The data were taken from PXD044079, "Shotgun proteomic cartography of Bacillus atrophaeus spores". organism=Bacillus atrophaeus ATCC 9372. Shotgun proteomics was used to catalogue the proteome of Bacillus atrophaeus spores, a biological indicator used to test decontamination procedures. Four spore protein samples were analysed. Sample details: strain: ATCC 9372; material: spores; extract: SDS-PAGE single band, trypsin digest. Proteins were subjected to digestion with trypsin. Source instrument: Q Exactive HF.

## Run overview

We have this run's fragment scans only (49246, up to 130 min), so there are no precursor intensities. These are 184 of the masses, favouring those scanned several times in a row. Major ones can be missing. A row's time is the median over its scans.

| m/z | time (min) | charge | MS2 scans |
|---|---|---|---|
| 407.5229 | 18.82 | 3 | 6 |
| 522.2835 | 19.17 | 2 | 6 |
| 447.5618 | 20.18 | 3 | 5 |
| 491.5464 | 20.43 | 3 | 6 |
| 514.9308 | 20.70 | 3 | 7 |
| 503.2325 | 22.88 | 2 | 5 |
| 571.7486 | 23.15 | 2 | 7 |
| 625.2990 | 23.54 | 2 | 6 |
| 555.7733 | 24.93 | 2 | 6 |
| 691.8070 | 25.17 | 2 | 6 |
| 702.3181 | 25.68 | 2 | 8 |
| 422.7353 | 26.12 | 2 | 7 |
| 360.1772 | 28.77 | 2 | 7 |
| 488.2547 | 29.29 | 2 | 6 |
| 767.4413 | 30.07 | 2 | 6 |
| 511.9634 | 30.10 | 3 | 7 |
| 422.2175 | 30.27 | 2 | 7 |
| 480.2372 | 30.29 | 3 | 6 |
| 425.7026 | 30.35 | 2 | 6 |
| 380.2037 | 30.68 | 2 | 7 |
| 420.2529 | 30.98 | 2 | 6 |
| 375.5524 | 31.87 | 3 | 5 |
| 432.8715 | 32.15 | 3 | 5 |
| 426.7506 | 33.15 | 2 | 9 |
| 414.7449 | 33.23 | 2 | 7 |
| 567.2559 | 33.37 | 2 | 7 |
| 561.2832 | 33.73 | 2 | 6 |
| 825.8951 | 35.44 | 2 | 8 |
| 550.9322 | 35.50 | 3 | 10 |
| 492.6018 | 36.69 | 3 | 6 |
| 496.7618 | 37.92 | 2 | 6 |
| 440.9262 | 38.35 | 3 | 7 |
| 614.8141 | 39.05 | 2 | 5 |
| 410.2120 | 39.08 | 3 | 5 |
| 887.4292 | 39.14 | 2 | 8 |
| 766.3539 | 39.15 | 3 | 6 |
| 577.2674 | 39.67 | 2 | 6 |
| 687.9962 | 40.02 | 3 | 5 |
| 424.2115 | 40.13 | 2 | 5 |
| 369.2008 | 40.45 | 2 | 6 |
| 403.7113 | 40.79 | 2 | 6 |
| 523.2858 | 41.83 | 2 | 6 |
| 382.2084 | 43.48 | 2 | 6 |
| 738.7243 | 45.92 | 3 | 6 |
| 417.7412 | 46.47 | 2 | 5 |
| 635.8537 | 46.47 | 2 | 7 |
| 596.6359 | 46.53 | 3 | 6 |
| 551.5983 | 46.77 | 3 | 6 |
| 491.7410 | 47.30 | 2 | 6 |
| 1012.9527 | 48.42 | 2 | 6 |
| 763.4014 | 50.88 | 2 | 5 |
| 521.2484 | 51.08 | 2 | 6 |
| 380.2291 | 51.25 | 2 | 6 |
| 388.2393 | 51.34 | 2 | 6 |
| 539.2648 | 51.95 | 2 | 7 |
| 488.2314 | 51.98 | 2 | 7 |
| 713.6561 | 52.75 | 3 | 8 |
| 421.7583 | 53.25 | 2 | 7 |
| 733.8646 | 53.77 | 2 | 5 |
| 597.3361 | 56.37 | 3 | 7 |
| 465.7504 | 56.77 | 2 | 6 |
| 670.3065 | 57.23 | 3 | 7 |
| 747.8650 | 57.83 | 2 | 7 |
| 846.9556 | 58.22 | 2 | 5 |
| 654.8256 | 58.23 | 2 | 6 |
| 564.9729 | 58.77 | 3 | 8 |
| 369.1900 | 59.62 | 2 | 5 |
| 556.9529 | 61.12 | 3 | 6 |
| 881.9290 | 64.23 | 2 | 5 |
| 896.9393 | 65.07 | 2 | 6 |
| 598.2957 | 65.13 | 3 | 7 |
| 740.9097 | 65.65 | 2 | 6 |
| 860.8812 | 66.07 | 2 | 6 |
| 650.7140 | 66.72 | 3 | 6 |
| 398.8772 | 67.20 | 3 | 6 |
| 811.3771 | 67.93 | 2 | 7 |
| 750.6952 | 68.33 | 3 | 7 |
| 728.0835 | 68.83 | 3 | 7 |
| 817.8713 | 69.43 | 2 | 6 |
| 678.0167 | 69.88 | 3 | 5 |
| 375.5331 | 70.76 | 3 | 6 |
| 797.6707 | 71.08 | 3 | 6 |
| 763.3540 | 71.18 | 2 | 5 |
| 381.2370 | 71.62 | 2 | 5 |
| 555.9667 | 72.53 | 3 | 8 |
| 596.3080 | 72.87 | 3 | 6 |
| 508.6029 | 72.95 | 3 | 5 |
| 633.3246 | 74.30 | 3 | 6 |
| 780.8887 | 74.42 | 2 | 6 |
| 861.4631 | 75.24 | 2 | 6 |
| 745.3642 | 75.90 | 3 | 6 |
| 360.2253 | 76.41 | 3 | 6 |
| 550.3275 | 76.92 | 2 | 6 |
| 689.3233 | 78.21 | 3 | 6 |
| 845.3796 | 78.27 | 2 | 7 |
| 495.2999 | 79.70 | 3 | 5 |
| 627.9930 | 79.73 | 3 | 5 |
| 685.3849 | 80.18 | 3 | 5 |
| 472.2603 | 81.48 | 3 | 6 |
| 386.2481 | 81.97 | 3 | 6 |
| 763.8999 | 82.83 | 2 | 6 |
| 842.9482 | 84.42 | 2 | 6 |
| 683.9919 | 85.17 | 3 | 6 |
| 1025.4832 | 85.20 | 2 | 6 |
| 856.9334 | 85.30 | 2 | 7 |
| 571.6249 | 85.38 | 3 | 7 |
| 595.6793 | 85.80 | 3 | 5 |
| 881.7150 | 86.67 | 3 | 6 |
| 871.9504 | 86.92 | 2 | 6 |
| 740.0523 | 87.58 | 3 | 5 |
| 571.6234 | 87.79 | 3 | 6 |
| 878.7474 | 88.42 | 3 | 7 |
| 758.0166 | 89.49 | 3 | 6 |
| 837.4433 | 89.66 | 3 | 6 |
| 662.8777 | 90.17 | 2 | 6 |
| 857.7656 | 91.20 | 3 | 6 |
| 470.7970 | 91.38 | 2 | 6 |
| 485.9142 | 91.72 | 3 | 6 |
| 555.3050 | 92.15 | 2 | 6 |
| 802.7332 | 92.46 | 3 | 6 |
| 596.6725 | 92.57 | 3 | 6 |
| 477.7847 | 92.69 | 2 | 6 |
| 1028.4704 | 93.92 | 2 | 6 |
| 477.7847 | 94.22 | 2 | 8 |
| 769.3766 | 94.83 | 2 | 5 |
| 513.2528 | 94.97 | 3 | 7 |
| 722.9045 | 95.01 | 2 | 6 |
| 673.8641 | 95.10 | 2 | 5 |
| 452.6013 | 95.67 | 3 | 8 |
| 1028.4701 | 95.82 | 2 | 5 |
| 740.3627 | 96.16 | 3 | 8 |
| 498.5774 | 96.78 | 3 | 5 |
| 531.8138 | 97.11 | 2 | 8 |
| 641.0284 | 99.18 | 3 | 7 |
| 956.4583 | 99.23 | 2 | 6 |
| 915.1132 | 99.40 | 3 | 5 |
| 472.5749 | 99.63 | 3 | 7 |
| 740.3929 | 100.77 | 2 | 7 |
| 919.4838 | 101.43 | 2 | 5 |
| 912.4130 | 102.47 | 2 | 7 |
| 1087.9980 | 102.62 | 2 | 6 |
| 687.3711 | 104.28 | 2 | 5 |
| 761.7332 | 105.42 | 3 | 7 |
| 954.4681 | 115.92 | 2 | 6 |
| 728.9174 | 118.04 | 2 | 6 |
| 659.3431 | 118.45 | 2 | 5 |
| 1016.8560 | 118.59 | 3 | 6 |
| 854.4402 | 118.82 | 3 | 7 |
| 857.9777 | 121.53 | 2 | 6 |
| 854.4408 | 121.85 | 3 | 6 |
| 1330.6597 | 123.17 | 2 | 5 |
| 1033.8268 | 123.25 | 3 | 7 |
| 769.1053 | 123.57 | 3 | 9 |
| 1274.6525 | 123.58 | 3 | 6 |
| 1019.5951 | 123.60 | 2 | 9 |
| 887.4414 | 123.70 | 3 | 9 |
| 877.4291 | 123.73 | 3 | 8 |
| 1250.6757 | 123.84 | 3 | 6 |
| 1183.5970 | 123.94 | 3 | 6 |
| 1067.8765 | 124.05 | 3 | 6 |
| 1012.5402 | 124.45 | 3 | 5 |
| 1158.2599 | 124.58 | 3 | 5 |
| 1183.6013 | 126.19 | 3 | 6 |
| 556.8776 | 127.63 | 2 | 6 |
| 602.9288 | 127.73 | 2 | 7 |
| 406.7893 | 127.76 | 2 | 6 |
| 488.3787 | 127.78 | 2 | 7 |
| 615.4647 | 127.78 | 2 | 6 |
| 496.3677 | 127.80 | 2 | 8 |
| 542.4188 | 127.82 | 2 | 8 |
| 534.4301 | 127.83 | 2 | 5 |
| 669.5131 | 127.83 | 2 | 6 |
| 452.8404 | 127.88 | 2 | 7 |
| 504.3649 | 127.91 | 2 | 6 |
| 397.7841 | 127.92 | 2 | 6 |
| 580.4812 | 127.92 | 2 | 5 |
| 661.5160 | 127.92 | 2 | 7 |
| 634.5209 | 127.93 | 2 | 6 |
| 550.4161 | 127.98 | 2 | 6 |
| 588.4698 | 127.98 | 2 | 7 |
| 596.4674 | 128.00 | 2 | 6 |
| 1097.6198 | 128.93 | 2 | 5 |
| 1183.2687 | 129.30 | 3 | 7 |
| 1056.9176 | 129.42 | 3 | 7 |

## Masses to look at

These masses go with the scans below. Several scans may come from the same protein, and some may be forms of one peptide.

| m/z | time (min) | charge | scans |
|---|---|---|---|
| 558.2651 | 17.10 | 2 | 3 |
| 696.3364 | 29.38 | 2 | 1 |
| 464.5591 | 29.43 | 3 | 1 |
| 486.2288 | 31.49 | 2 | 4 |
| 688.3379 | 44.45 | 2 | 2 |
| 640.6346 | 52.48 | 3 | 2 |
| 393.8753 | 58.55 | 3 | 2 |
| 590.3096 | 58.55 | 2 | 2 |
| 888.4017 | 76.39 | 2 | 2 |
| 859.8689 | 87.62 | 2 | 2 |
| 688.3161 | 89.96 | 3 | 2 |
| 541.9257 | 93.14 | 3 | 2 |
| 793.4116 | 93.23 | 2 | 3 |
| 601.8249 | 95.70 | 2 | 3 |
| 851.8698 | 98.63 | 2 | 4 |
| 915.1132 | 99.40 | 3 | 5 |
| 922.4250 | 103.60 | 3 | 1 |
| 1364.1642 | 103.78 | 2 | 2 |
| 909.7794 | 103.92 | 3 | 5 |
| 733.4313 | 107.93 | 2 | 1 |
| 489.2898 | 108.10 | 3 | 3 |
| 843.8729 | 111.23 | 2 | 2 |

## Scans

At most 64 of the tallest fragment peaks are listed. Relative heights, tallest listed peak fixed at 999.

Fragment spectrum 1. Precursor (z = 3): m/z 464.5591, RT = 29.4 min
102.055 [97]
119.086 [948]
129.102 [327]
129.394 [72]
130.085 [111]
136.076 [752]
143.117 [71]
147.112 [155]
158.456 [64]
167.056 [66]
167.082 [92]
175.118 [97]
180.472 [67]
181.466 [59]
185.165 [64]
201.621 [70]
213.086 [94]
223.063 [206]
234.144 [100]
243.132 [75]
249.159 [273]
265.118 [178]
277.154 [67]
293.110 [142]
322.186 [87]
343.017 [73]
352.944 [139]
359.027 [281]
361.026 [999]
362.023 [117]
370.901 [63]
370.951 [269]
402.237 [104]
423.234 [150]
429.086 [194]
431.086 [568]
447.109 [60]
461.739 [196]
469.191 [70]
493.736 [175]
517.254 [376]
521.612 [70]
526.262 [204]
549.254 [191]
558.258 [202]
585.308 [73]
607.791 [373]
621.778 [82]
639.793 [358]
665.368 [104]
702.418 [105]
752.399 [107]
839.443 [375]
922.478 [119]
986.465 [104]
Explained peaks: y1+ = 175.118, y2+ = 322.186, y3+ = 423.234, y5+ = 665.368, y6+ = 752.399, y7+ = 839.443, y8+ = 986.465, y8++ = 493.736, y9++ = 558.258, y10++ = 639.793, b2+ = 277.154, y8-CH4SO++ = 461.739, y9-CH4SO++ = 526.262, y9-H2O++ = 549.254, y10-CH4SO++ = 607.791, a2+ = 249.159, immonium E = 102.055, immonium Y = 136.076
Best candidate: IYEM(ox)SSNKTFR - 99%

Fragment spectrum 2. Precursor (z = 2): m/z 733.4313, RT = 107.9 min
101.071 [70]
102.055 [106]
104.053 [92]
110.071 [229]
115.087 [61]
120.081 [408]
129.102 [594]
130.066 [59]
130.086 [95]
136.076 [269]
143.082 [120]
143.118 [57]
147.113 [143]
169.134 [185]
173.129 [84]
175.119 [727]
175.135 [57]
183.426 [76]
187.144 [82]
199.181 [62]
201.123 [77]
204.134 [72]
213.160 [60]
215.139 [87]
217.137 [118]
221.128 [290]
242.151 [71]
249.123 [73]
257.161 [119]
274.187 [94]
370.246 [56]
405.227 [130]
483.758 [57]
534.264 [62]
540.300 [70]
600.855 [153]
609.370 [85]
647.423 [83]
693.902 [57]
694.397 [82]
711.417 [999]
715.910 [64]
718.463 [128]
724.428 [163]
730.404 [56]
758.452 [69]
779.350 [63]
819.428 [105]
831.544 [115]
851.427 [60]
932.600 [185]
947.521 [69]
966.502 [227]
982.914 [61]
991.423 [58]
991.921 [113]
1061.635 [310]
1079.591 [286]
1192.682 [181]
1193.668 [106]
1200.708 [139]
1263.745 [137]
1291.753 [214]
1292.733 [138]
Explained peaks: y1+ = 175.119, y2+ = 274.187, y5+ = 647.423, y6+ = 718.463, y7+ = 831.544, y8+ = 932.600, y9+ = 1061.635, y10++ = 609.370, b2+ = 249.123, b3+ = 405.227, b4+ = 534.264, b7+ = 819.428, b8+ = 966.502, b8++ = 483.758, b9+ = 1079.591, b9++ = 540.300, b10+ = 1192.682, b11+ = 1291.753, y2-NH3+ = 257.161, y3-NH3+ = 370.246, y10-NH3+ = 1200.708, y10-NH3++ = 600.855, a2+ = 221.128, a11+ = 1263.745, parent-H2O++ = 724.428, int. TL-CO = 187.144, int. IV = 213.160, int. TL = 215.139, immonium E = 102.055, immonium F = 120.081
Best candidate: TFRETLAFLIVR - 99%

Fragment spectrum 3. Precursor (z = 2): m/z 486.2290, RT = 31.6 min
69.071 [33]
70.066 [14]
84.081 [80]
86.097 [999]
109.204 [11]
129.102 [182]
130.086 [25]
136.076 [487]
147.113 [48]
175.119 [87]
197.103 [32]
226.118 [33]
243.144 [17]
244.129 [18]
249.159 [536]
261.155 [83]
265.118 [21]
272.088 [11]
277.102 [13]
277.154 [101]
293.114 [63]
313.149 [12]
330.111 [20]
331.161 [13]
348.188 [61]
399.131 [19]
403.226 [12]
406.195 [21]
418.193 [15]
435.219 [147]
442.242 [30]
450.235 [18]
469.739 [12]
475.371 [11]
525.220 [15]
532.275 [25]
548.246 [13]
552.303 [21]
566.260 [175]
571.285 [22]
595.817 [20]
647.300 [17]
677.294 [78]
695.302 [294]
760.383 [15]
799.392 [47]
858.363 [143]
Explained peaks: y1+ = 147.113, y2+ = 261.155, y3+ = 348.188, y4+ = 435.219, y5+ = 566.260, y6+ = 695.302, y7+ = 858.363, b2+ = 277.154, b3+ = 406.195, y1-H2O+ = 129.102, y1-NH3+ = 130.086, y2-H2O+ = 243.144, y2-NH3+ = 244.129, y3-NH3+ = 331.161, y4-NH3+ = 418.193, y5-H2O+ = 548.246, y6-H2O+ = 677.294, a2+ = 249.159, int. YE-CO = 265.118, int. YE = 293.114, immonium K-NH3 = 84.081, immonium L/I = 86.097, immonium Y = 136.076
Best candidate: IYEMSSNK - 99%

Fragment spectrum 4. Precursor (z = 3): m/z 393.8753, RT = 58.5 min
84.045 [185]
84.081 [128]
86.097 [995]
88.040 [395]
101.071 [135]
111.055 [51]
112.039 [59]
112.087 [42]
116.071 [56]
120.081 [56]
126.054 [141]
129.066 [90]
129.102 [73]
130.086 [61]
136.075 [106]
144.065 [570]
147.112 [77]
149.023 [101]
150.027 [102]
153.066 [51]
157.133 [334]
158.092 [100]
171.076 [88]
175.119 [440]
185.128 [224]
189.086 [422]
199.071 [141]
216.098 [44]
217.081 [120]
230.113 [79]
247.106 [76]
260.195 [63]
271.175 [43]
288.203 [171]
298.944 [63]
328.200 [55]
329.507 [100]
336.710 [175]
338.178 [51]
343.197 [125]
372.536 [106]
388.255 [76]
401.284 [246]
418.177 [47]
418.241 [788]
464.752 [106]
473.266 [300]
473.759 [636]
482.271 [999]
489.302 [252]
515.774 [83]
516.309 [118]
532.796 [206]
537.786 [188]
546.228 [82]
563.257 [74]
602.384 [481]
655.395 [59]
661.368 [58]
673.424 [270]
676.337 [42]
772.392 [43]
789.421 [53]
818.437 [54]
Explained peaks: y1+ = 175.119, y2+ = 288.203, y3+ = 401.284, y4+ = 516.309, y5++ = 336.710, y6++ = 418.241, y7++ = 482.271, y8++ = 532.796, b2+ = 217.081, y1-NH3+ = 158.092, y2-NH3+ = 271.175, y5-NH3++ = 328.200, y7-H2O++ = 473.266, y7-NH3++ = 473.759, b2-H2O+ = 199.071, a1+ = 88.040, a2+ = 189.086, int. TQ = 230.113, int. QYRD = 563.257, immonium Q-NH3 = 84.045, immonium L/I = 86.097, immonium Q = 101.071, immonium R-NH3 = 112.087, immonium Y = 136.075
Best candidate: DTQYRDLLR - 99%

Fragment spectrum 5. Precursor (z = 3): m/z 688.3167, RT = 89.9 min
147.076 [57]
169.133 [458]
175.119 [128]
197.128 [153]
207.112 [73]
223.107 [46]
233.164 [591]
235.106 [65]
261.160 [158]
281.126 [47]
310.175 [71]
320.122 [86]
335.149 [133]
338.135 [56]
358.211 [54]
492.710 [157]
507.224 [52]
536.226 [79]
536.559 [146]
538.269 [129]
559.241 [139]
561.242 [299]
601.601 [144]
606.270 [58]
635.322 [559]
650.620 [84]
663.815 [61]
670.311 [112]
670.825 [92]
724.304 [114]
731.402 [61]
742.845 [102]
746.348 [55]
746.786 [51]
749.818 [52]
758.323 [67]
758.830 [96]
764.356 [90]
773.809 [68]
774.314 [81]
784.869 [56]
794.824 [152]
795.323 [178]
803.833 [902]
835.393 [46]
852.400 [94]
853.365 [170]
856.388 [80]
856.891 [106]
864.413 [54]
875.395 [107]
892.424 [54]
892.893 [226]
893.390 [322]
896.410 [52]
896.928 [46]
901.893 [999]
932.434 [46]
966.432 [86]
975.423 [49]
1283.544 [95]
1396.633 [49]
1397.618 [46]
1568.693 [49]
Explained peaks: y1+ = 175.119, y2+ = 335.149, y4+ = 561.242, y4++ = 281.126, y5+ = 724.304, y6+ = 852.400, y7+ = 966.432, y12++ = 803.833, y13++ = 853.365, y14++ = 901.893, y14+++ = 601.601, y15++ = 975.423, y15+++ = 650.620, b2+ = 261.160, b3+ = 358.211, b11++ = 670.311, y11-NH3++ = 746.786, y12-H2O++ = 794.824, y12-NH3++ = 795.323, y14-H2O++ = 892.893, y14-NH3++ = 893.390, b12-H2O++ = 742.845, b14-NH3++ = 856.388, a2+ = 233.164, int. PV-CO = 169.133, int. PV = 197.128, b14-NH3++ 13C = 856.891
Best candidate: LFPVPNYDINKYPEC(cam)R with a calcium ion in place of two protons (+37.947 Da) (unlocalised) - 90%

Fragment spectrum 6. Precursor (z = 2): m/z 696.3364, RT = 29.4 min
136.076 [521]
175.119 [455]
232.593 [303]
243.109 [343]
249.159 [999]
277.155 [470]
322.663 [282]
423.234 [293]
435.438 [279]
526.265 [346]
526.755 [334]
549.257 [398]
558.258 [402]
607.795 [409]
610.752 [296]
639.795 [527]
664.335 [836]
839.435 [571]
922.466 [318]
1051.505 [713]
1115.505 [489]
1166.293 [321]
Same neutral mass as scan 1, in a different charge state and at about the same time. Shared peaks include scan 1's b2+, y1+, y3+, y7+, y9++ and y10++.
Explained peaks: y1+ = 175.119, y3+ = 423.234, y7+ = 839.435, y9+ = 1115.505, y9++ = 558.258, y10++ = 639.795, b2+ = 277.155, y8-CH4SO+ = 922.466, y9-H2O++ = 549.257, y10-CH4SO++ = 607.795, a2+ = 249.159, parent-CH4SO++ = 664.335, immonium Y = 136.076
Best candidate: IYEM(ox)SSNKTFR - 99%

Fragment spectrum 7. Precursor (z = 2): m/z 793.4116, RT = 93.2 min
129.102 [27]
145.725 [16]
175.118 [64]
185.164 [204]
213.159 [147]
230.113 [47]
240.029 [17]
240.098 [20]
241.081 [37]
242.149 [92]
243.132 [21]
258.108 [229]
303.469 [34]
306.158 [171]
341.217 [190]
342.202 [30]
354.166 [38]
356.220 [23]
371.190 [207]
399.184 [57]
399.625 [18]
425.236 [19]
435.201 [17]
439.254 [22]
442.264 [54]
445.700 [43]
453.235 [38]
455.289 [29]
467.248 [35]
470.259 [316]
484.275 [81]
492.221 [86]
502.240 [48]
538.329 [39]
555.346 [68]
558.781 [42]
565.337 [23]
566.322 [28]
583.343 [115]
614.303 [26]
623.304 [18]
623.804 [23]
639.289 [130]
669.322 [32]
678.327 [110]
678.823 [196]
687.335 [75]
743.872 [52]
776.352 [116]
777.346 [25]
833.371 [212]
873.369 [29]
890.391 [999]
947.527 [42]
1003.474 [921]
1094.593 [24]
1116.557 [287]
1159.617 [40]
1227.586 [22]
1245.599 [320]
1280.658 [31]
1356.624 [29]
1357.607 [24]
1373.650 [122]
Explained peaks: y1+ = 175.118, y2+ = 306.158, y3+ = 435.201, y4+ = 492.221, y5+ = 639.289, y6+ = 776.352, y7+ = 833.371, y8+ = 890.391, y8++ = 445.700, y9+ = 1003.474, y9++ = 502.240, y10+ = 1116.557, y10++ = 558.781, y11+ = 1245.599, y11++ = 623.304, y12+ = 1373.650, y12++ = 687.335, y13++ = 743.872, b2+ = 213.159, b3+ = 341.217, b4+ = 470.259, b5+ = 583.343, b9+ = 947.527, b10+ = 1094.593, b12+ = 1280.658, y8-NH3+ = 873.369, y11-H2O+ = 1227.586, y11-H2O++ = 614.303, y12-NH3+ = 1356.624, y12-H2O++ = 678.327, y12-NH3++ = 678.823, b4-NH3+ = 453.235, b5-H2O+ = 565.337, b5-NH3+ = 566.322, a2+ = 185.164, a4+ = 442.264, a5+ = 555.346, int. QE-CO = 230.113, int. QE-H2O = 240.098, int. LQ = 242.149, int. EI = 243.132, int. QE = 258.108, int. EIL = 356.220, int. LQE = 371.190, int. LQEI = 484.275, y11++ 13C = 623.804
Best candidate: VLQEILGGHFGEMR - 99%

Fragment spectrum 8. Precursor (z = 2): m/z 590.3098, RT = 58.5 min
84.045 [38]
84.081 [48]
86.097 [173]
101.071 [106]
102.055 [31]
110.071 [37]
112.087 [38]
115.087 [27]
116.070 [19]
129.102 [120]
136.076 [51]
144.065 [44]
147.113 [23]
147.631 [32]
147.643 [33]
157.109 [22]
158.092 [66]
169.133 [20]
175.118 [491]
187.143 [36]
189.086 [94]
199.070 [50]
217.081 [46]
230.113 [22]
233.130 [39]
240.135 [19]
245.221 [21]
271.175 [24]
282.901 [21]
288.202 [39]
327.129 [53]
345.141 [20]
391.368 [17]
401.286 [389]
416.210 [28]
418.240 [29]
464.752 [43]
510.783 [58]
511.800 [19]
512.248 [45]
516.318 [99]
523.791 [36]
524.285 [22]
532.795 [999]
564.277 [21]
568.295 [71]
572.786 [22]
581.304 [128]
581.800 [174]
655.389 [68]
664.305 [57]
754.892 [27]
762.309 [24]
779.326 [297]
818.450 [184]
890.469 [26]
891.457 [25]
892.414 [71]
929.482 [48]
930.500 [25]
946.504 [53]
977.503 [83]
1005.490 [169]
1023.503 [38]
The same neutral mass as scan 4, at another charge and at about the same time. Recurring here: scan 4's b2+, y1+, y2+, y3+, y4+, y6++ and y8++.
Explained peaks: y1+ = 175.118, y2+ = 288.202, y3+ = 401.286, y4+ = 516.318, y6++ = 418.240, y8++ = 532.795, b2+ = 217.081, b3+ = 345.141, b5+ = 664.305, b6+ = 779.326, b7+ = 892.414, b8+ = 1005.490, y1-H2O+ = 157.109, y1-NH3+ = 158.092, y2-NH3+ = 271.175, y5-NH3+ = 655.389, y6-NH3+ = 818.450, y7-NH3+ = 946.504, y8-H2O++ = 523.791, y8-NH3++ = 524.285, b2-H2O+ = 199.070, b3-H2O+ = 327.129, b6-NH3+ = 762.309, a2+ = 189.086, a8+ = 977.503, parent-H2O++ = 581.304, parent-NH3++ = 581.800, int. TQ = 230.113, immonium Q-NH3 = 84.045, immonium L/I = 86.097, immonium Q = 101.071, immonium R-NH3 = 112.087, immonium Y = 136.076
Best candidate: DTQYRDLLR - 99%

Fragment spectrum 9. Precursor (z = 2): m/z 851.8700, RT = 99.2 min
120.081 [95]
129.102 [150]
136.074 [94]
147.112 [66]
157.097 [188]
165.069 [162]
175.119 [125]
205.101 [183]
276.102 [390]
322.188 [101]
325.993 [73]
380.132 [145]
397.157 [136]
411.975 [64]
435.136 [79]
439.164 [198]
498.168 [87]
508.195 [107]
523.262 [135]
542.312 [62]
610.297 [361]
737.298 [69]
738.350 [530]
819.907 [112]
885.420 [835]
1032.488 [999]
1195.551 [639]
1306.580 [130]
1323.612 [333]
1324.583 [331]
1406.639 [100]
Explained peaks: y1+ = 175.119, y2+ = 322.188, y4+ = 523.262, y5+ = 610.297, y6+ = 738.350, y7+ = 885.420, y8+ = 1032.488, y9+ = 1195.551, y10+ = 1323.612, b3+ = 380.132, b4+ = 508.195, y10-NH3+ = 1306.580, a2+ = 205.101, int. M(ox)Q = 276.102, int. M(ox)QY = 439.164, immonium F = 120.081, immonium Y = 136.074
Best candidate: TMM(ox)QYFFQSSNFR - 90% / TM(ox)MQYFFQSSNFR - 10%

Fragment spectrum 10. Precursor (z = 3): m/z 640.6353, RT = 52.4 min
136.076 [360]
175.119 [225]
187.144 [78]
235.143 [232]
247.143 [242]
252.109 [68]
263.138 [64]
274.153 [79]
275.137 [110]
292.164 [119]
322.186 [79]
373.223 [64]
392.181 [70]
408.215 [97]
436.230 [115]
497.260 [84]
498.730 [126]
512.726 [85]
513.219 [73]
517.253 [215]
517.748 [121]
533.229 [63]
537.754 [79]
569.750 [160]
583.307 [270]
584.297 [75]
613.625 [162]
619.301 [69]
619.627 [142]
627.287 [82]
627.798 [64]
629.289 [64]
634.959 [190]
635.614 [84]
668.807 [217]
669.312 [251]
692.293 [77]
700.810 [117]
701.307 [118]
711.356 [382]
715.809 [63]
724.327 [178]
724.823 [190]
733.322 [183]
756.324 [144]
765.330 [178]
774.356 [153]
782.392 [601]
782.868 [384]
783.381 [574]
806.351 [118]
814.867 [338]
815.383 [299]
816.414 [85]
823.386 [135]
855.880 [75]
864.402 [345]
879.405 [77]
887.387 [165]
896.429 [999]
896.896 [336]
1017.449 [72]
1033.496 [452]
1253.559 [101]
Explained peaks: y1+ = 175.119, y2+ = 322.186, y3+ = 436.230, y4+ = 583.307, y5+ = 711.356, y6+ = 782.392, y7+ = 896.429, y8+ = 1033.496, y8++ = 517.253, y10+ = 1253.559, y10++ = 627.287, y11++ = 700.810, y12++ = 765.330, y13++ = 814.867, b2+ = 292.164, b6+ = 724.327, b7+ = 887.387, b8++ = 512.726, b9++ = 569.750, b11++ = 669.312, y7-NH3+ = 879.405, y11-CH4SO++ = 668.807, y11-NH3++ = 692.293, y12-H2O++ = 756.324, y13-CH4SO++ = 782.868, y13-NH3++ = 806.351, b2-H2O+ = 274.153, b2-NH3+ = 275.137, b3-H2O+ = 373.223, b14-H2O++ = 864.402, parent-CH4SO+++ = 619.301, parent-NH3+++ = 634.959, int. YV-CO = 235.143, int. HN = 252.109, int. YV = 263.138, int. YVE = 392.181, immonium Y = 136.076, y11++ 13C = 701.307
Best candidate: KYVEM(ox)GYHNAQFNFR - 99%

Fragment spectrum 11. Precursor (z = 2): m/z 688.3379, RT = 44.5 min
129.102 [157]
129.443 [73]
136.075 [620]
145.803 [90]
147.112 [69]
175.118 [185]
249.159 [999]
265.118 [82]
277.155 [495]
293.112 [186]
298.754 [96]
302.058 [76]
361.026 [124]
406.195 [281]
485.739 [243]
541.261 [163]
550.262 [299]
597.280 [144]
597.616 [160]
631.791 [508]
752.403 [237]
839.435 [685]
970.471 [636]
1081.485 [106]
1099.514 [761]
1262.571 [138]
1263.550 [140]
Compared with scan 1, this peptide measures about 15.99 Da lighter. The peaks in common include scan 1's b2+, y1+, y6+ and y7+. Shifted by that mass, divided by the ion's charge: scan 1's y8+ to 970.471, y8++ to 485.739, y9++ to 550.262, y10++ to 631.791.
Explained peaks: y1+ = 175.118, y6+ = 752.403, y7+ = 839.435, y8+ = 970.471, y8++ = 485.739, y9+ = 1099.514, y9++ = 550.262, y10+ = 1262.571, y10++ = 631.791, b2+ = 277.155, b3+ = 406.195, y9-H2O++ = 541.261, a2+ = 249.159, int. YE-CO = 265.118, int. YE = 293.112, immonium Y = 136.075
Best candidate: IYEMSSNKTFR - 99%

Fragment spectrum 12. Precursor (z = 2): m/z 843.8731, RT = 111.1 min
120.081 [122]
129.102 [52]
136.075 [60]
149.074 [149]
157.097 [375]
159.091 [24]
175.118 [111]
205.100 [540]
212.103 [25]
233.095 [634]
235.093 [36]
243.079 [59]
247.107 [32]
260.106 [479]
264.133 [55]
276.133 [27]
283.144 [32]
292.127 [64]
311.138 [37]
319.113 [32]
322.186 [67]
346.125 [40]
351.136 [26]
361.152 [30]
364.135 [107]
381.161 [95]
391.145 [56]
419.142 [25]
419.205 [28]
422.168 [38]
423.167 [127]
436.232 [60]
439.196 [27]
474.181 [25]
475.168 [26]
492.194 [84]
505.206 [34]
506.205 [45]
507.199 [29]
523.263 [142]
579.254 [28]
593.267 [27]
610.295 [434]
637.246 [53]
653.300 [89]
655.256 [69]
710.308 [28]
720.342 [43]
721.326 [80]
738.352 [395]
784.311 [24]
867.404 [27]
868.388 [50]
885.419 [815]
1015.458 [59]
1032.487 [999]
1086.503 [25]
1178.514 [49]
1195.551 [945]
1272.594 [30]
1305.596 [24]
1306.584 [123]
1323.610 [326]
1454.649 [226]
Compared with scan 9, this peptide measures about 15.99 Da lighter. Recurring here: scan 9's y2+, y4+, y5+, y6+, y7+, y8+, y9+ and y10+. Moved by the same mass: scan 9's b3+ to 364.135, b4+ to 492.194.
Explained peaks: y1+ = 175.118, y2+ = 322.186, y3+ = 436.232, y4+ = 523.263, y5+ = 610.295, y6+ = 738.352, y7+ = 885.419, y8+ = 1032.487, y9+ = 1195.551, y10+ = 1323.610, y11+ = 1454.649, b2+ = 233.095, b3+ = 364.135, b4+ = 492.194, b5+ = 655.256, y3-NH3+ = 419.205, y5-NH3+ = 593.267, y6-H2O+ = 720.342, y6-NH3+ = 721.326, y7-H2O+ = 867.404, y7-NH3+ = 868.388, y8-NH3+ = 1015.458, y9-NH3+ = 1178.514, y10-H2O+ = 1305.596, y10-NH3+ = 1306.584, y10-H2O++ = 653.300, b3-H2O+ = 346.125, b4-H2O+ = 474.181, b4-NH3+ = 475.168, b5-H2O+ = 637.246, b6-H2O+ = 784.311, a2+ = 205.100, int. MQ = 260.106, int. QY-CO = 264.133, int. FQ = 276.133, int. YF-CO = 283.144, int. QY = 292.127, int. YF = 311.138, int. MMQ = 391.145, int. MQY = 423.167, int. QYF = 439.196, immonium F = 120.081, immonium Y = 136.075
Best candidate: TMMQYFFQSSNFR - 99%

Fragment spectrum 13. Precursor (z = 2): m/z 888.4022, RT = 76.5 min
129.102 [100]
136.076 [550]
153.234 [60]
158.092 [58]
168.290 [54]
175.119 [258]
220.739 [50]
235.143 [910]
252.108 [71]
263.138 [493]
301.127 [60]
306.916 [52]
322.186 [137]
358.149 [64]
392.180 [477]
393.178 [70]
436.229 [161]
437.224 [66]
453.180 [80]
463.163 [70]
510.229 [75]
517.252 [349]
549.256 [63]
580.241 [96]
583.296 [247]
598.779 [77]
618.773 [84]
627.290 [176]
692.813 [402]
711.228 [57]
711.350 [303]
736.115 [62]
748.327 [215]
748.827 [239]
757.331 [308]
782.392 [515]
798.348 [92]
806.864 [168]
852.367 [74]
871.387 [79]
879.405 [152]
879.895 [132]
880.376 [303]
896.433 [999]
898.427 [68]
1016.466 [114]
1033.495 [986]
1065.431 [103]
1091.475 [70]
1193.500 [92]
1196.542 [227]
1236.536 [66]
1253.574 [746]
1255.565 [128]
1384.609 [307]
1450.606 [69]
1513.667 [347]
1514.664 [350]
Against scan 10, this peptide measures about 144.09 Da lighter. Recurring here: that scan's y4+, y5+, y6+, y7+, y8+, y8++, y10+ and y10++. Shifted by that mass: scan 10's b6+ to 580.241 (b5+ here).
Explained peaks: y1+ = 175.119, y2+ = 322.186, y3+ = 436.229, y4+ = 583.296, y5+ = 711.350, y6+ = 782.392, y7+ = 896.433, y8+ = 1033.495, y8++ = 517.252, y9+ = 1196.542, y9++ = 598.779, y10+ = 1253.574, y10++ = 627.290, y11+ = 1384.609, y11++ = 692.813, y12+ = 1513.667, y12++ = 757.331, y13++ = 806.864, b2+ = 263.138, b3+ = 392.180, b5+ = 580.241, b7+ = 880.376, b9+ = 1065.431, b10+ = 1193.500, y1-NH3+ = 158.092, y8-NH3+ = 1016.466, y10-NH3+ = 1236.536, y10-NH3++ = 618.773, y12-H2O++ = 748.327, y12-NH3++ = 748.827, y13-NH3++ = 798.348, a2+ = 235.143, a7+ = 852.367, parent-H2O++ = 879.405, parent-NH3++ = 879.895, int. HN = 252.108, int. YH = 301.127, int. GYH = 358.149, immonium Y = 136.076, y12+ 13C = 1514.664
Best candidate: YVEMGYHNAQFNFR - 99%

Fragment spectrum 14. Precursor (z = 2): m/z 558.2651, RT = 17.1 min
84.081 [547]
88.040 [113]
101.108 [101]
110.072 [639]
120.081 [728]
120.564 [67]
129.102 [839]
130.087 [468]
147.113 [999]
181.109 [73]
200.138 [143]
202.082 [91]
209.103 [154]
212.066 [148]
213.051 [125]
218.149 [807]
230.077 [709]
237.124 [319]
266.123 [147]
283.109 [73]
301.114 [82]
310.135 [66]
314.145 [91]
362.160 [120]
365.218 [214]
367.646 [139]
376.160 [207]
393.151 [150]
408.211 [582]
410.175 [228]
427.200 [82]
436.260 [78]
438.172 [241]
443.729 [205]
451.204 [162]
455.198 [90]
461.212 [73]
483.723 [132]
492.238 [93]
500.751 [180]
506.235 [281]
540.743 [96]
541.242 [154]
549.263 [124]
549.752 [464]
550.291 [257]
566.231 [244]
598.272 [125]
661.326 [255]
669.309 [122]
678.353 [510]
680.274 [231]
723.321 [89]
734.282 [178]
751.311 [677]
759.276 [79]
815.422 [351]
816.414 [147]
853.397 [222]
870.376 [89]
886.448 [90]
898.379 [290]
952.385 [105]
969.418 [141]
Explained peaks: y1+ = 147.113, y2+ = 218.149, y3+ = 365.218, y4+ = 436.260, y6+ = 678.353, y7+ = 815.422, y7++ = 408.211, y8+ = 886.448, y8++ = 443.729, y9++ = 500.751, b2+ = 230.077, b3+ = 301.114, b4+ = 438.172, b5+ = 566.231, b6+ = 680.274, b7+ = 751.311, b7++ = 376.160, b8+ = 898.379, b9+ = 969.418, y1-H2O+ = 129.102, y1-NH3+ = 130.087, y2-H2O+ = 200.138, y6-NH3+ = 661.326, y9-NH3++ = 492.238, b2-H2O+ = 212.066, b2-NH3+ = 213.051, b7-NH3+ = 734.282, b7-NH3++ = 367.646, b9-NH3+ = 952.385, a1+ = 88.040, a2+ = 202.082, a4+ = 410.175, a7+ = 723.321, parent-H2O++ = 549.263, parent-NH3++ = 549.752, int. AH-CO = 181.109, int. AH = 209.103, int. HQ = 266.123, int. QNA = 314.145, int. NAHQ = 451.204, int. QNAF = 461.212, immonium K-NH3 = 84.081, immonium K = 101.108, immonium H = 110.072, immonium F = 120.081
Best candidate: DNAHQNAFAK - 99%

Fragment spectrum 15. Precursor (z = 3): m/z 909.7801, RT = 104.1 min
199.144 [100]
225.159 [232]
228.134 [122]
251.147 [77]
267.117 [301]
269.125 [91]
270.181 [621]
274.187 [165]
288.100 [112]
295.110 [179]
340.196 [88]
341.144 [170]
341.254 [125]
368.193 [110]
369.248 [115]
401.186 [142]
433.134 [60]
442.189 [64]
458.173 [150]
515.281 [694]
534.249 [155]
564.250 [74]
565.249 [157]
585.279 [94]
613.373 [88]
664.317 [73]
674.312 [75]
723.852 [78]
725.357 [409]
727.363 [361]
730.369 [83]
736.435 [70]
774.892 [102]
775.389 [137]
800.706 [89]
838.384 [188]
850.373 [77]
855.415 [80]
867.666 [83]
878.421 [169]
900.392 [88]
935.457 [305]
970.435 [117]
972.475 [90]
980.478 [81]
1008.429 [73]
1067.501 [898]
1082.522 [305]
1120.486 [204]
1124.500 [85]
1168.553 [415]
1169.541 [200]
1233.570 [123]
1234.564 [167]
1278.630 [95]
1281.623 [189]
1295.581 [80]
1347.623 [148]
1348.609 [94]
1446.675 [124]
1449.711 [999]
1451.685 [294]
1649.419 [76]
Explained peaks: y5+ = 515.281, y7+ = 727.363, y8+ = 855.415, y9+ = 970.435, y10+ = 1067.501, y10++ = 534.249, y11+ = 1168.553, y12+ = 1281.623, b2+ = 295.110, b3+ = 458.173, b8+ = 1120.486, b9+ = 1233.570, b10+ = 1347.623, b10++ = 674.312, b11+ = 1446.675, b11++ = 723.852, y8-NH3+ = 838.384, a2+ = 267.117, int. PDQ = 341.144, int. TPDQ = 442.189, b9+ 13C = 1234.564
Best candidate: MYYYKEELINVITPDQPDPEAAK - 99%

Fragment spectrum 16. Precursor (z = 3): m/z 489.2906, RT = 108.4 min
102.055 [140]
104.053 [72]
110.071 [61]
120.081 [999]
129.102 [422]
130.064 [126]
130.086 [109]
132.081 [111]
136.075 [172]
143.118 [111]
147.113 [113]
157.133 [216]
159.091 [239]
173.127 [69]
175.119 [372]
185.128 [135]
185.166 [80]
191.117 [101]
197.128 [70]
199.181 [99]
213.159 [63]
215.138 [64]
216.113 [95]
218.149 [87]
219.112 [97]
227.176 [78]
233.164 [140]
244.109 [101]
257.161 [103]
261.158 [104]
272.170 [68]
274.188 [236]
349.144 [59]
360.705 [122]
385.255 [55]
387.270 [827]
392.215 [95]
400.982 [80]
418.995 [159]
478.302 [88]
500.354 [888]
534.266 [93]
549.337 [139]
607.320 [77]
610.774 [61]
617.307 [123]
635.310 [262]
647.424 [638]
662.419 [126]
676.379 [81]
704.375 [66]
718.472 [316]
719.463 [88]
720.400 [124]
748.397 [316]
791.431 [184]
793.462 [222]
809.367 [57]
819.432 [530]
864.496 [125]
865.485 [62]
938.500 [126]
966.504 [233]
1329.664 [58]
The same neutral mass as scan 2, at another charge and at about the same time. The peaks in common include that scan's b4+, b7+, b8+, y1+, y2+ and y5+.
Explained peaks: y1+ = 175.119, y2+ = 274.188, y3+ = 387.270, y4+ = 500.354, y5+ = 647.424, b4+ = 534.266, b5+ = 635.310, b6+ = 748.397, b7+ = 819.432, b8+ = 966.504, y2-NH3+ = 257.161, b5-H2O+ = 617.307, a5+ = 607.320, a6+ = 720.400, int. LA-CO = 157.133, int. LA = 185.128, int. IV-CO = 185.166, int. AF-CO = 191.117, int. TL-H2O = 197.128, int. LI-CO = 199.181, int. IV = 213.159, int. TL = 215.138, int. AF = 219.112, int. LI = 227.176, int. FL-CO = 233.164, int. FL = 261.158, immonium E = 102.055, immonium F = 120.081
Best candidate: TFRETLAFLIVR - 99%

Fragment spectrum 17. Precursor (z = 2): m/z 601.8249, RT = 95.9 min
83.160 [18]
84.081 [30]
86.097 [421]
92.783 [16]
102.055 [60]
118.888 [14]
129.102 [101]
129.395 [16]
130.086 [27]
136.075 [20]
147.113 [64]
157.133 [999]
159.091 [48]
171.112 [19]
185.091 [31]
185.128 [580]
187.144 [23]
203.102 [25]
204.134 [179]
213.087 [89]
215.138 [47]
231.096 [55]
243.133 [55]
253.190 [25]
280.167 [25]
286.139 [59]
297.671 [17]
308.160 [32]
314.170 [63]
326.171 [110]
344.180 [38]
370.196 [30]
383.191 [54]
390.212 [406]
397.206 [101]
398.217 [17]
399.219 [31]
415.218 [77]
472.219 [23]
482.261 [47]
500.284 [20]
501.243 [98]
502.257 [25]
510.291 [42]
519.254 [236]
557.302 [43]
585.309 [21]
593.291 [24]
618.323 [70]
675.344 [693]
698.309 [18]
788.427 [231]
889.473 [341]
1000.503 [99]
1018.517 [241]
Explained peaks: y1+ = 147.113, y2+ = 204.134, y3+ = 390.212, y4+ = 519.254, y5+ = 618.323, y6+ = 675.344, y7+ = 788.427, y8+ = 889.473, y9+ = 1018.517, b2+ = 185.128, b3+ = 314.170, b4+ = 415.218, y1-H2O+ = 129.102, y1-NH3+ = 130.086, y4-H2O+ = 501.243, y9-H2O+ = 1000.503, y10-H2O++ = 557.302, b4-H2O+ = 397.206, b5-H2O+ = 510.291, a2+ = 157.133, int. LG = 171.112, int. TL-CO = 187.144, int. ET-CO = 203.102, int. ET-H2O = 213.087, int. TL = 215.138, int. ET = 231.096, int. LE = 243.133, int. GVE = 286.139, int. LET-H2O = 326.171, int. LET = 344.180, int. LGVE = 399.219, int. GVEW = 472.219, immonium K-NH3 = 84.081, immonium L/I = 86.097, immonium E = 102.055, immonium W = 159.091
Best candidate: ALETLGVEWGK - 99%

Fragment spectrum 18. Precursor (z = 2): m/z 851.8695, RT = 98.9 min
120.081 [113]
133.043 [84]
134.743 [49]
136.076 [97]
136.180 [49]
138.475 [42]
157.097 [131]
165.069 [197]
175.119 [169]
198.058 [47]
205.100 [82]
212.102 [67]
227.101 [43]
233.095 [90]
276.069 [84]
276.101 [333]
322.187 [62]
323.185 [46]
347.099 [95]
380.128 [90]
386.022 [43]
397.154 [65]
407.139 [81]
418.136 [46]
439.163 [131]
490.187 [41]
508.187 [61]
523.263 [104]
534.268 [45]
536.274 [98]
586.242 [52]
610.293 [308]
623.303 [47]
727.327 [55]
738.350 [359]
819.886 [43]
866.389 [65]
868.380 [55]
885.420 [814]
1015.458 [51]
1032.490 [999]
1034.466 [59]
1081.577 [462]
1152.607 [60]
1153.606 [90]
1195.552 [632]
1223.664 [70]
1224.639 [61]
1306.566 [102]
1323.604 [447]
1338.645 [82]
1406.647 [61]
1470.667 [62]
Same precursor as scan 9 and at about the same time. Shared peaks include that scan's y2+, y4+, y5+, y6+, y7+, y8+, y9+ and y10+.
Explained peaks: y1+ = 175.119, y2+ = 322.187, y4+ = 523.263, y5+ = 610.293, y6+ = 738.350, y7+ = 885.420, y8+ = 1032.490, y9+ = 1195.552, y10+ = 1323.604, b2+ = 233.095, b3+ = 380.128, b4+ = 508.187, y8-NH3+ = 1015.458, y11-CH4SO+ = 1406.647, a2+ = 205.100, int. M(ox)Q = 276.101, int. MM(ox)Q = 407.139, int. M(ox)QY = 439.163, immonium F = 120.081, immonium Y = 136.076
Best candidate: TMM(ox)QYFFQSSNFR - 99%

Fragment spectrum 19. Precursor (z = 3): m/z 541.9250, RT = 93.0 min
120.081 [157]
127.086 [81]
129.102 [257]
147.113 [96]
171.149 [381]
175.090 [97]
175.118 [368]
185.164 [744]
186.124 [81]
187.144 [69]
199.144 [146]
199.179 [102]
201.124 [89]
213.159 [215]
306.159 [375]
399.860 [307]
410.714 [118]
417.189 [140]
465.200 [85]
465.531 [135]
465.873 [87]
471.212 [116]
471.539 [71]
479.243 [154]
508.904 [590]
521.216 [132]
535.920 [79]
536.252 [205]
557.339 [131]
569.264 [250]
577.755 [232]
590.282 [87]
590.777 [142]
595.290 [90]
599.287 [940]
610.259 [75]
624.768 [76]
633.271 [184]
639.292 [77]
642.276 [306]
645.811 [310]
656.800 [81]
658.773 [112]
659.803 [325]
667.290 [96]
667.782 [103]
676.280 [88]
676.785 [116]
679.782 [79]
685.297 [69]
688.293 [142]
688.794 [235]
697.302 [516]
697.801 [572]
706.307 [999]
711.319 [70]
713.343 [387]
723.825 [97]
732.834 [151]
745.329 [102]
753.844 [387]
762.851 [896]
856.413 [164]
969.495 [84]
Explained peaks: nothing assigned
Best candidate: unknown

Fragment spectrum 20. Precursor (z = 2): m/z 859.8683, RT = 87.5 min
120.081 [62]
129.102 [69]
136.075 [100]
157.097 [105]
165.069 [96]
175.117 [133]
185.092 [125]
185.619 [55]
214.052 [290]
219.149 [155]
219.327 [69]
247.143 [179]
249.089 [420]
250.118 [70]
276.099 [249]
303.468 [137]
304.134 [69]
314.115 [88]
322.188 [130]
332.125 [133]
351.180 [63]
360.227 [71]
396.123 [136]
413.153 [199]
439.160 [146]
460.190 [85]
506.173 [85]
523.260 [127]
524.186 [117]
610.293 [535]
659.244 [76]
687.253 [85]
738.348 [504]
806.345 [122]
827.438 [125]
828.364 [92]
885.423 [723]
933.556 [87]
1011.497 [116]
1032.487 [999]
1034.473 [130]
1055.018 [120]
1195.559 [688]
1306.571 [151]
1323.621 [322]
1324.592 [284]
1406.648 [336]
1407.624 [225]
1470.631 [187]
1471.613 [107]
Compared with scan 9, this peptide measures about 16.00 Da heavier. The peaks in common include that scan's y2+, y4+, y5+, y6+, y7+, y8+, y9+ and y10+. Shifted by that mass: that scan's b3+ to 396.123, b4+ to 524.186.
Explained peaks: y1+ = 175.117, y2+ = 322.188, y4+ = 523.260, y5+ = 610.293, y6+ = 738.348, y7+ = 885.423, y8+ = 1032.487, y9+ = 1195.559, y10+ = 1323.621, y11+ = 1470.631, b2+ = 249.089, b3+ = 396.123, b4+ = 524.186, b5+ = 687.253, y10-NH3+ = 1306.571, y11-CH4SO+ = 1406.648, b2-CH4SO+ = 185.092, b3-CH4SO+ = 332.125, b4-H2O+ = 506.173, int. M(ox)Q = 276.099, immonium F = 120.081, immonium Y = 136.075
Best candidate: TM(ox)M(ox)QYFFQSSNFR - 99%

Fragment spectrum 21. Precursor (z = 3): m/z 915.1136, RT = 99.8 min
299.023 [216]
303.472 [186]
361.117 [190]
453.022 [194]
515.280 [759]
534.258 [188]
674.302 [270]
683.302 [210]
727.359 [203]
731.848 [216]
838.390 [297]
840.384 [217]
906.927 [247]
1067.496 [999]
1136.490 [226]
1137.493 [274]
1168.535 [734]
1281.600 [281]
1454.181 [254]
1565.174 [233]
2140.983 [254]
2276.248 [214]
Relative to scan 15, this peptide measures about 16.00 Da heavier. Recurring here: that scan's y5+, y7+, y10+, y10++ and y11+. Moved by the same mass, divided by the ion's charge: scan 15's b8+ to 1136.490, b11++ to 731.848.
Explained peaks: y5+ = 515.280, y7+ = 727.359, y10+ = 1067.496, y10++ = 534.258, y11+ = 1168.535, b8+ = 1136.490, b11++ = 731.848, y8-NH3+ = 838.390, b8+ 13C = 1137.493
Best candidate: M(ox)YYYKEELINVITPDQPDPEAAK - 90%

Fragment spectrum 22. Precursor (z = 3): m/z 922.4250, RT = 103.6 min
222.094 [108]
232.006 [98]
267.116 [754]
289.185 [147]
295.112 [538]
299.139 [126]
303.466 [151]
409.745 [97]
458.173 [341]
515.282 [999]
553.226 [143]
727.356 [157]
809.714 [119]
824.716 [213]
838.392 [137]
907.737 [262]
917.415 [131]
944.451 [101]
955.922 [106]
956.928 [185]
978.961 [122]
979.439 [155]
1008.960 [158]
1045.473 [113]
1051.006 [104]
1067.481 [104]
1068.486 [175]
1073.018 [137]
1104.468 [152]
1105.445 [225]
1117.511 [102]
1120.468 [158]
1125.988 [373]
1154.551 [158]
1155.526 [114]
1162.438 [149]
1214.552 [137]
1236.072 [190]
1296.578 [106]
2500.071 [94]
Relative to scan 15, this peptide measures about 37.93 Da heavier. Recurring here: that scan's b2+, b3+, y5+ and y7+. Moved by the same mass, divided by the ion's charge: that scan's y10+ to 1105.445, y10++ to 553.226.
Explained peaks: y3+ = 289.185, y5+ = 515.282, y7+ = 727.356, y10+ = 1105.445, y10++ = 553.226, y17++ = 944.451, y18++ = 1008.960, y19++ = 1073.018, y20++ = 1154.551, y21++ = 1236.072, b2+ = 295.112, b3+ = 458.173, b15++ = 955.922, b17++ = 1068.486, b18++ = 1125.988, y8-NH3+ = 838.392, a2+ = 267.116
Best candidate: MYYYKEELINVITPDQPDPEAAK with a calcium ion in place of two protons (+37.947 Da) (unlocalised) - 90%

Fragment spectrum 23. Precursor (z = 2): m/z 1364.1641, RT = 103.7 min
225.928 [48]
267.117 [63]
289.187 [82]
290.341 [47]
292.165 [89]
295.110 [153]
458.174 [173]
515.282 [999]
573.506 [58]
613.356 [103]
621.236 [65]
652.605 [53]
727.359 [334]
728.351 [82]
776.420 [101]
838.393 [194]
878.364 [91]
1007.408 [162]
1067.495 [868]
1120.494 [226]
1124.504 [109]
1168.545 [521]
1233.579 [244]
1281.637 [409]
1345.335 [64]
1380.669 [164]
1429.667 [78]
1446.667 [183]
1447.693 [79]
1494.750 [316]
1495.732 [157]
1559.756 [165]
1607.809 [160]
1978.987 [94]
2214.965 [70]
Same neutral mass as scan 15, in a different charge state and at about the same time. Shared peaks include scan 15's b3+, b8+, b9+, y5+, y7+, y10+, y11+ and y12+.
Explained peaks: y3+ = 289.187, y5+ = 515.282, y7+ = 727.359, y10+ = 1067.495, y11+ = 1168.545, y12+ = 1281.637, y14+ = 1494.750, y15+ = 1607.809, y18+ = 1978.987, b2+ = 295.110, b3+ = 458.174, b4+ = 621.236, b6+ = 878.364, b7+ = 1007.408, b8+ = 1120.494, b9+ = 1233.579, b12+ = 1559.756, y8-NH3+ = 838.393, b11-NH3+ = 1429.667, a2+ = 267.117, int. YK = 292.165
Best candidate: MYYYKEELINVITPDQPDPEAAK - 99%

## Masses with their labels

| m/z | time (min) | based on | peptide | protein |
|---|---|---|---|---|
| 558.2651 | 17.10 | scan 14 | DNAHQNAFAK | CotJC protein (A0ABM5LYM1) |
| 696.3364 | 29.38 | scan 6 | IYEM(ox)SSNKTFR | CotJC protein (A0ABM5LYM1) |
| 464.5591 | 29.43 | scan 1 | IYEM(ox)SSNKTFR | CotJC protein (A0ABM5LYM1) |
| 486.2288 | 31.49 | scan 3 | IYEMSSNK | CotJC protein (A0ABM5LYM1) |
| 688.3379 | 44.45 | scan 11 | IYEMSSNKTFR | CotJC protein (A0ABM5LYM1) |
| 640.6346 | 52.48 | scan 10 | KYVEM(ox)GYHNAQFNFR | CotJC protein (A0ABM5LYM1) |
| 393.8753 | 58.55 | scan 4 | DTQYRDLLR | CotJC protein (A0ABM5LYM1) |
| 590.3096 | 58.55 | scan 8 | DTQYRDLLR | CotJC protein (A0ABM5LYM1) |
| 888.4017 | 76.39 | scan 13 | YVEMGYHNAQFNFR | CotJC protein (A0ABM5LYM1) |
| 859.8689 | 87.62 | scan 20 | TM(ox)M(ox)QYFFQSSNFR | CotJC protein (A0ABM5LYM1) |
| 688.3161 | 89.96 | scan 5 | LFPVPNYDINKYPEC(cam)R, carrying a calcium ion in place of two protons (+37.947 Da) at an undetermined site | CotJC protein (A0ABM5LYM1) |
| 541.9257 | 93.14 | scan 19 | unknown | - |
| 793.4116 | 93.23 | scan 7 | VLQEILGGHFGEMR | CotJC protein (A0ABM5LYM1) |
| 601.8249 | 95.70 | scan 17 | ALETLGVEWGK | CotJC protein (A0ABM5LYM1) |
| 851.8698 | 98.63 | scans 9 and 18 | TMM(ox)QYFFQSSNFR | CotJC protein (A0ABM5LYM1) |
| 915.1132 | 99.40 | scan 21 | M(ox)YYYKEELINVITPDQPDPEAAK | CotJC protein (A0ABM5LYM1) |
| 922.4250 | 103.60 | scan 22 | MYYYKEELINVITPDQPDPEAAK and a calcium ion in place of two protons (+37.947 Da), position not fixed by the fragments | CotJC protein (A0ABM5LYM1) |
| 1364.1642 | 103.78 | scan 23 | MYYYKEELINVITPDQPDPEAAK | CotJC protein (A0ABM5LYM1) |
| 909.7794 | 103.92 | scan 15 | MYYYKEELINVITPDQPDPEAAK | CotJC protein (A0ABM5LYM1) |
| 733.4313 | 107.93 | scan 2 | TFRETLAFLIVR | CotJC protein (A0ABM5LYM1) |
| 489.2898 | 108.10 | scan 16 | TFRETLAFLIVR | CotJC protein (A0ABM5LYM1) |
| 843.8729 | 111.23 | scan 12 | TMMQYFFQSSNFR | CotJC protein (A0ABM5LYM1) |

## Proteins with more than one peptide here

- Scans 1, 2, 3, 4, 5, 6, 7, 8, 9, 10, 11, 12, 13, 14, 15, 16, 17, 18, 20, 21, 22 and 23: 12 peptides of CotJC protein (BATR1942_10415, A0ABM5LYM1). These scans cover residues 1-50, 53-61 and 162-233 of its 285 residues.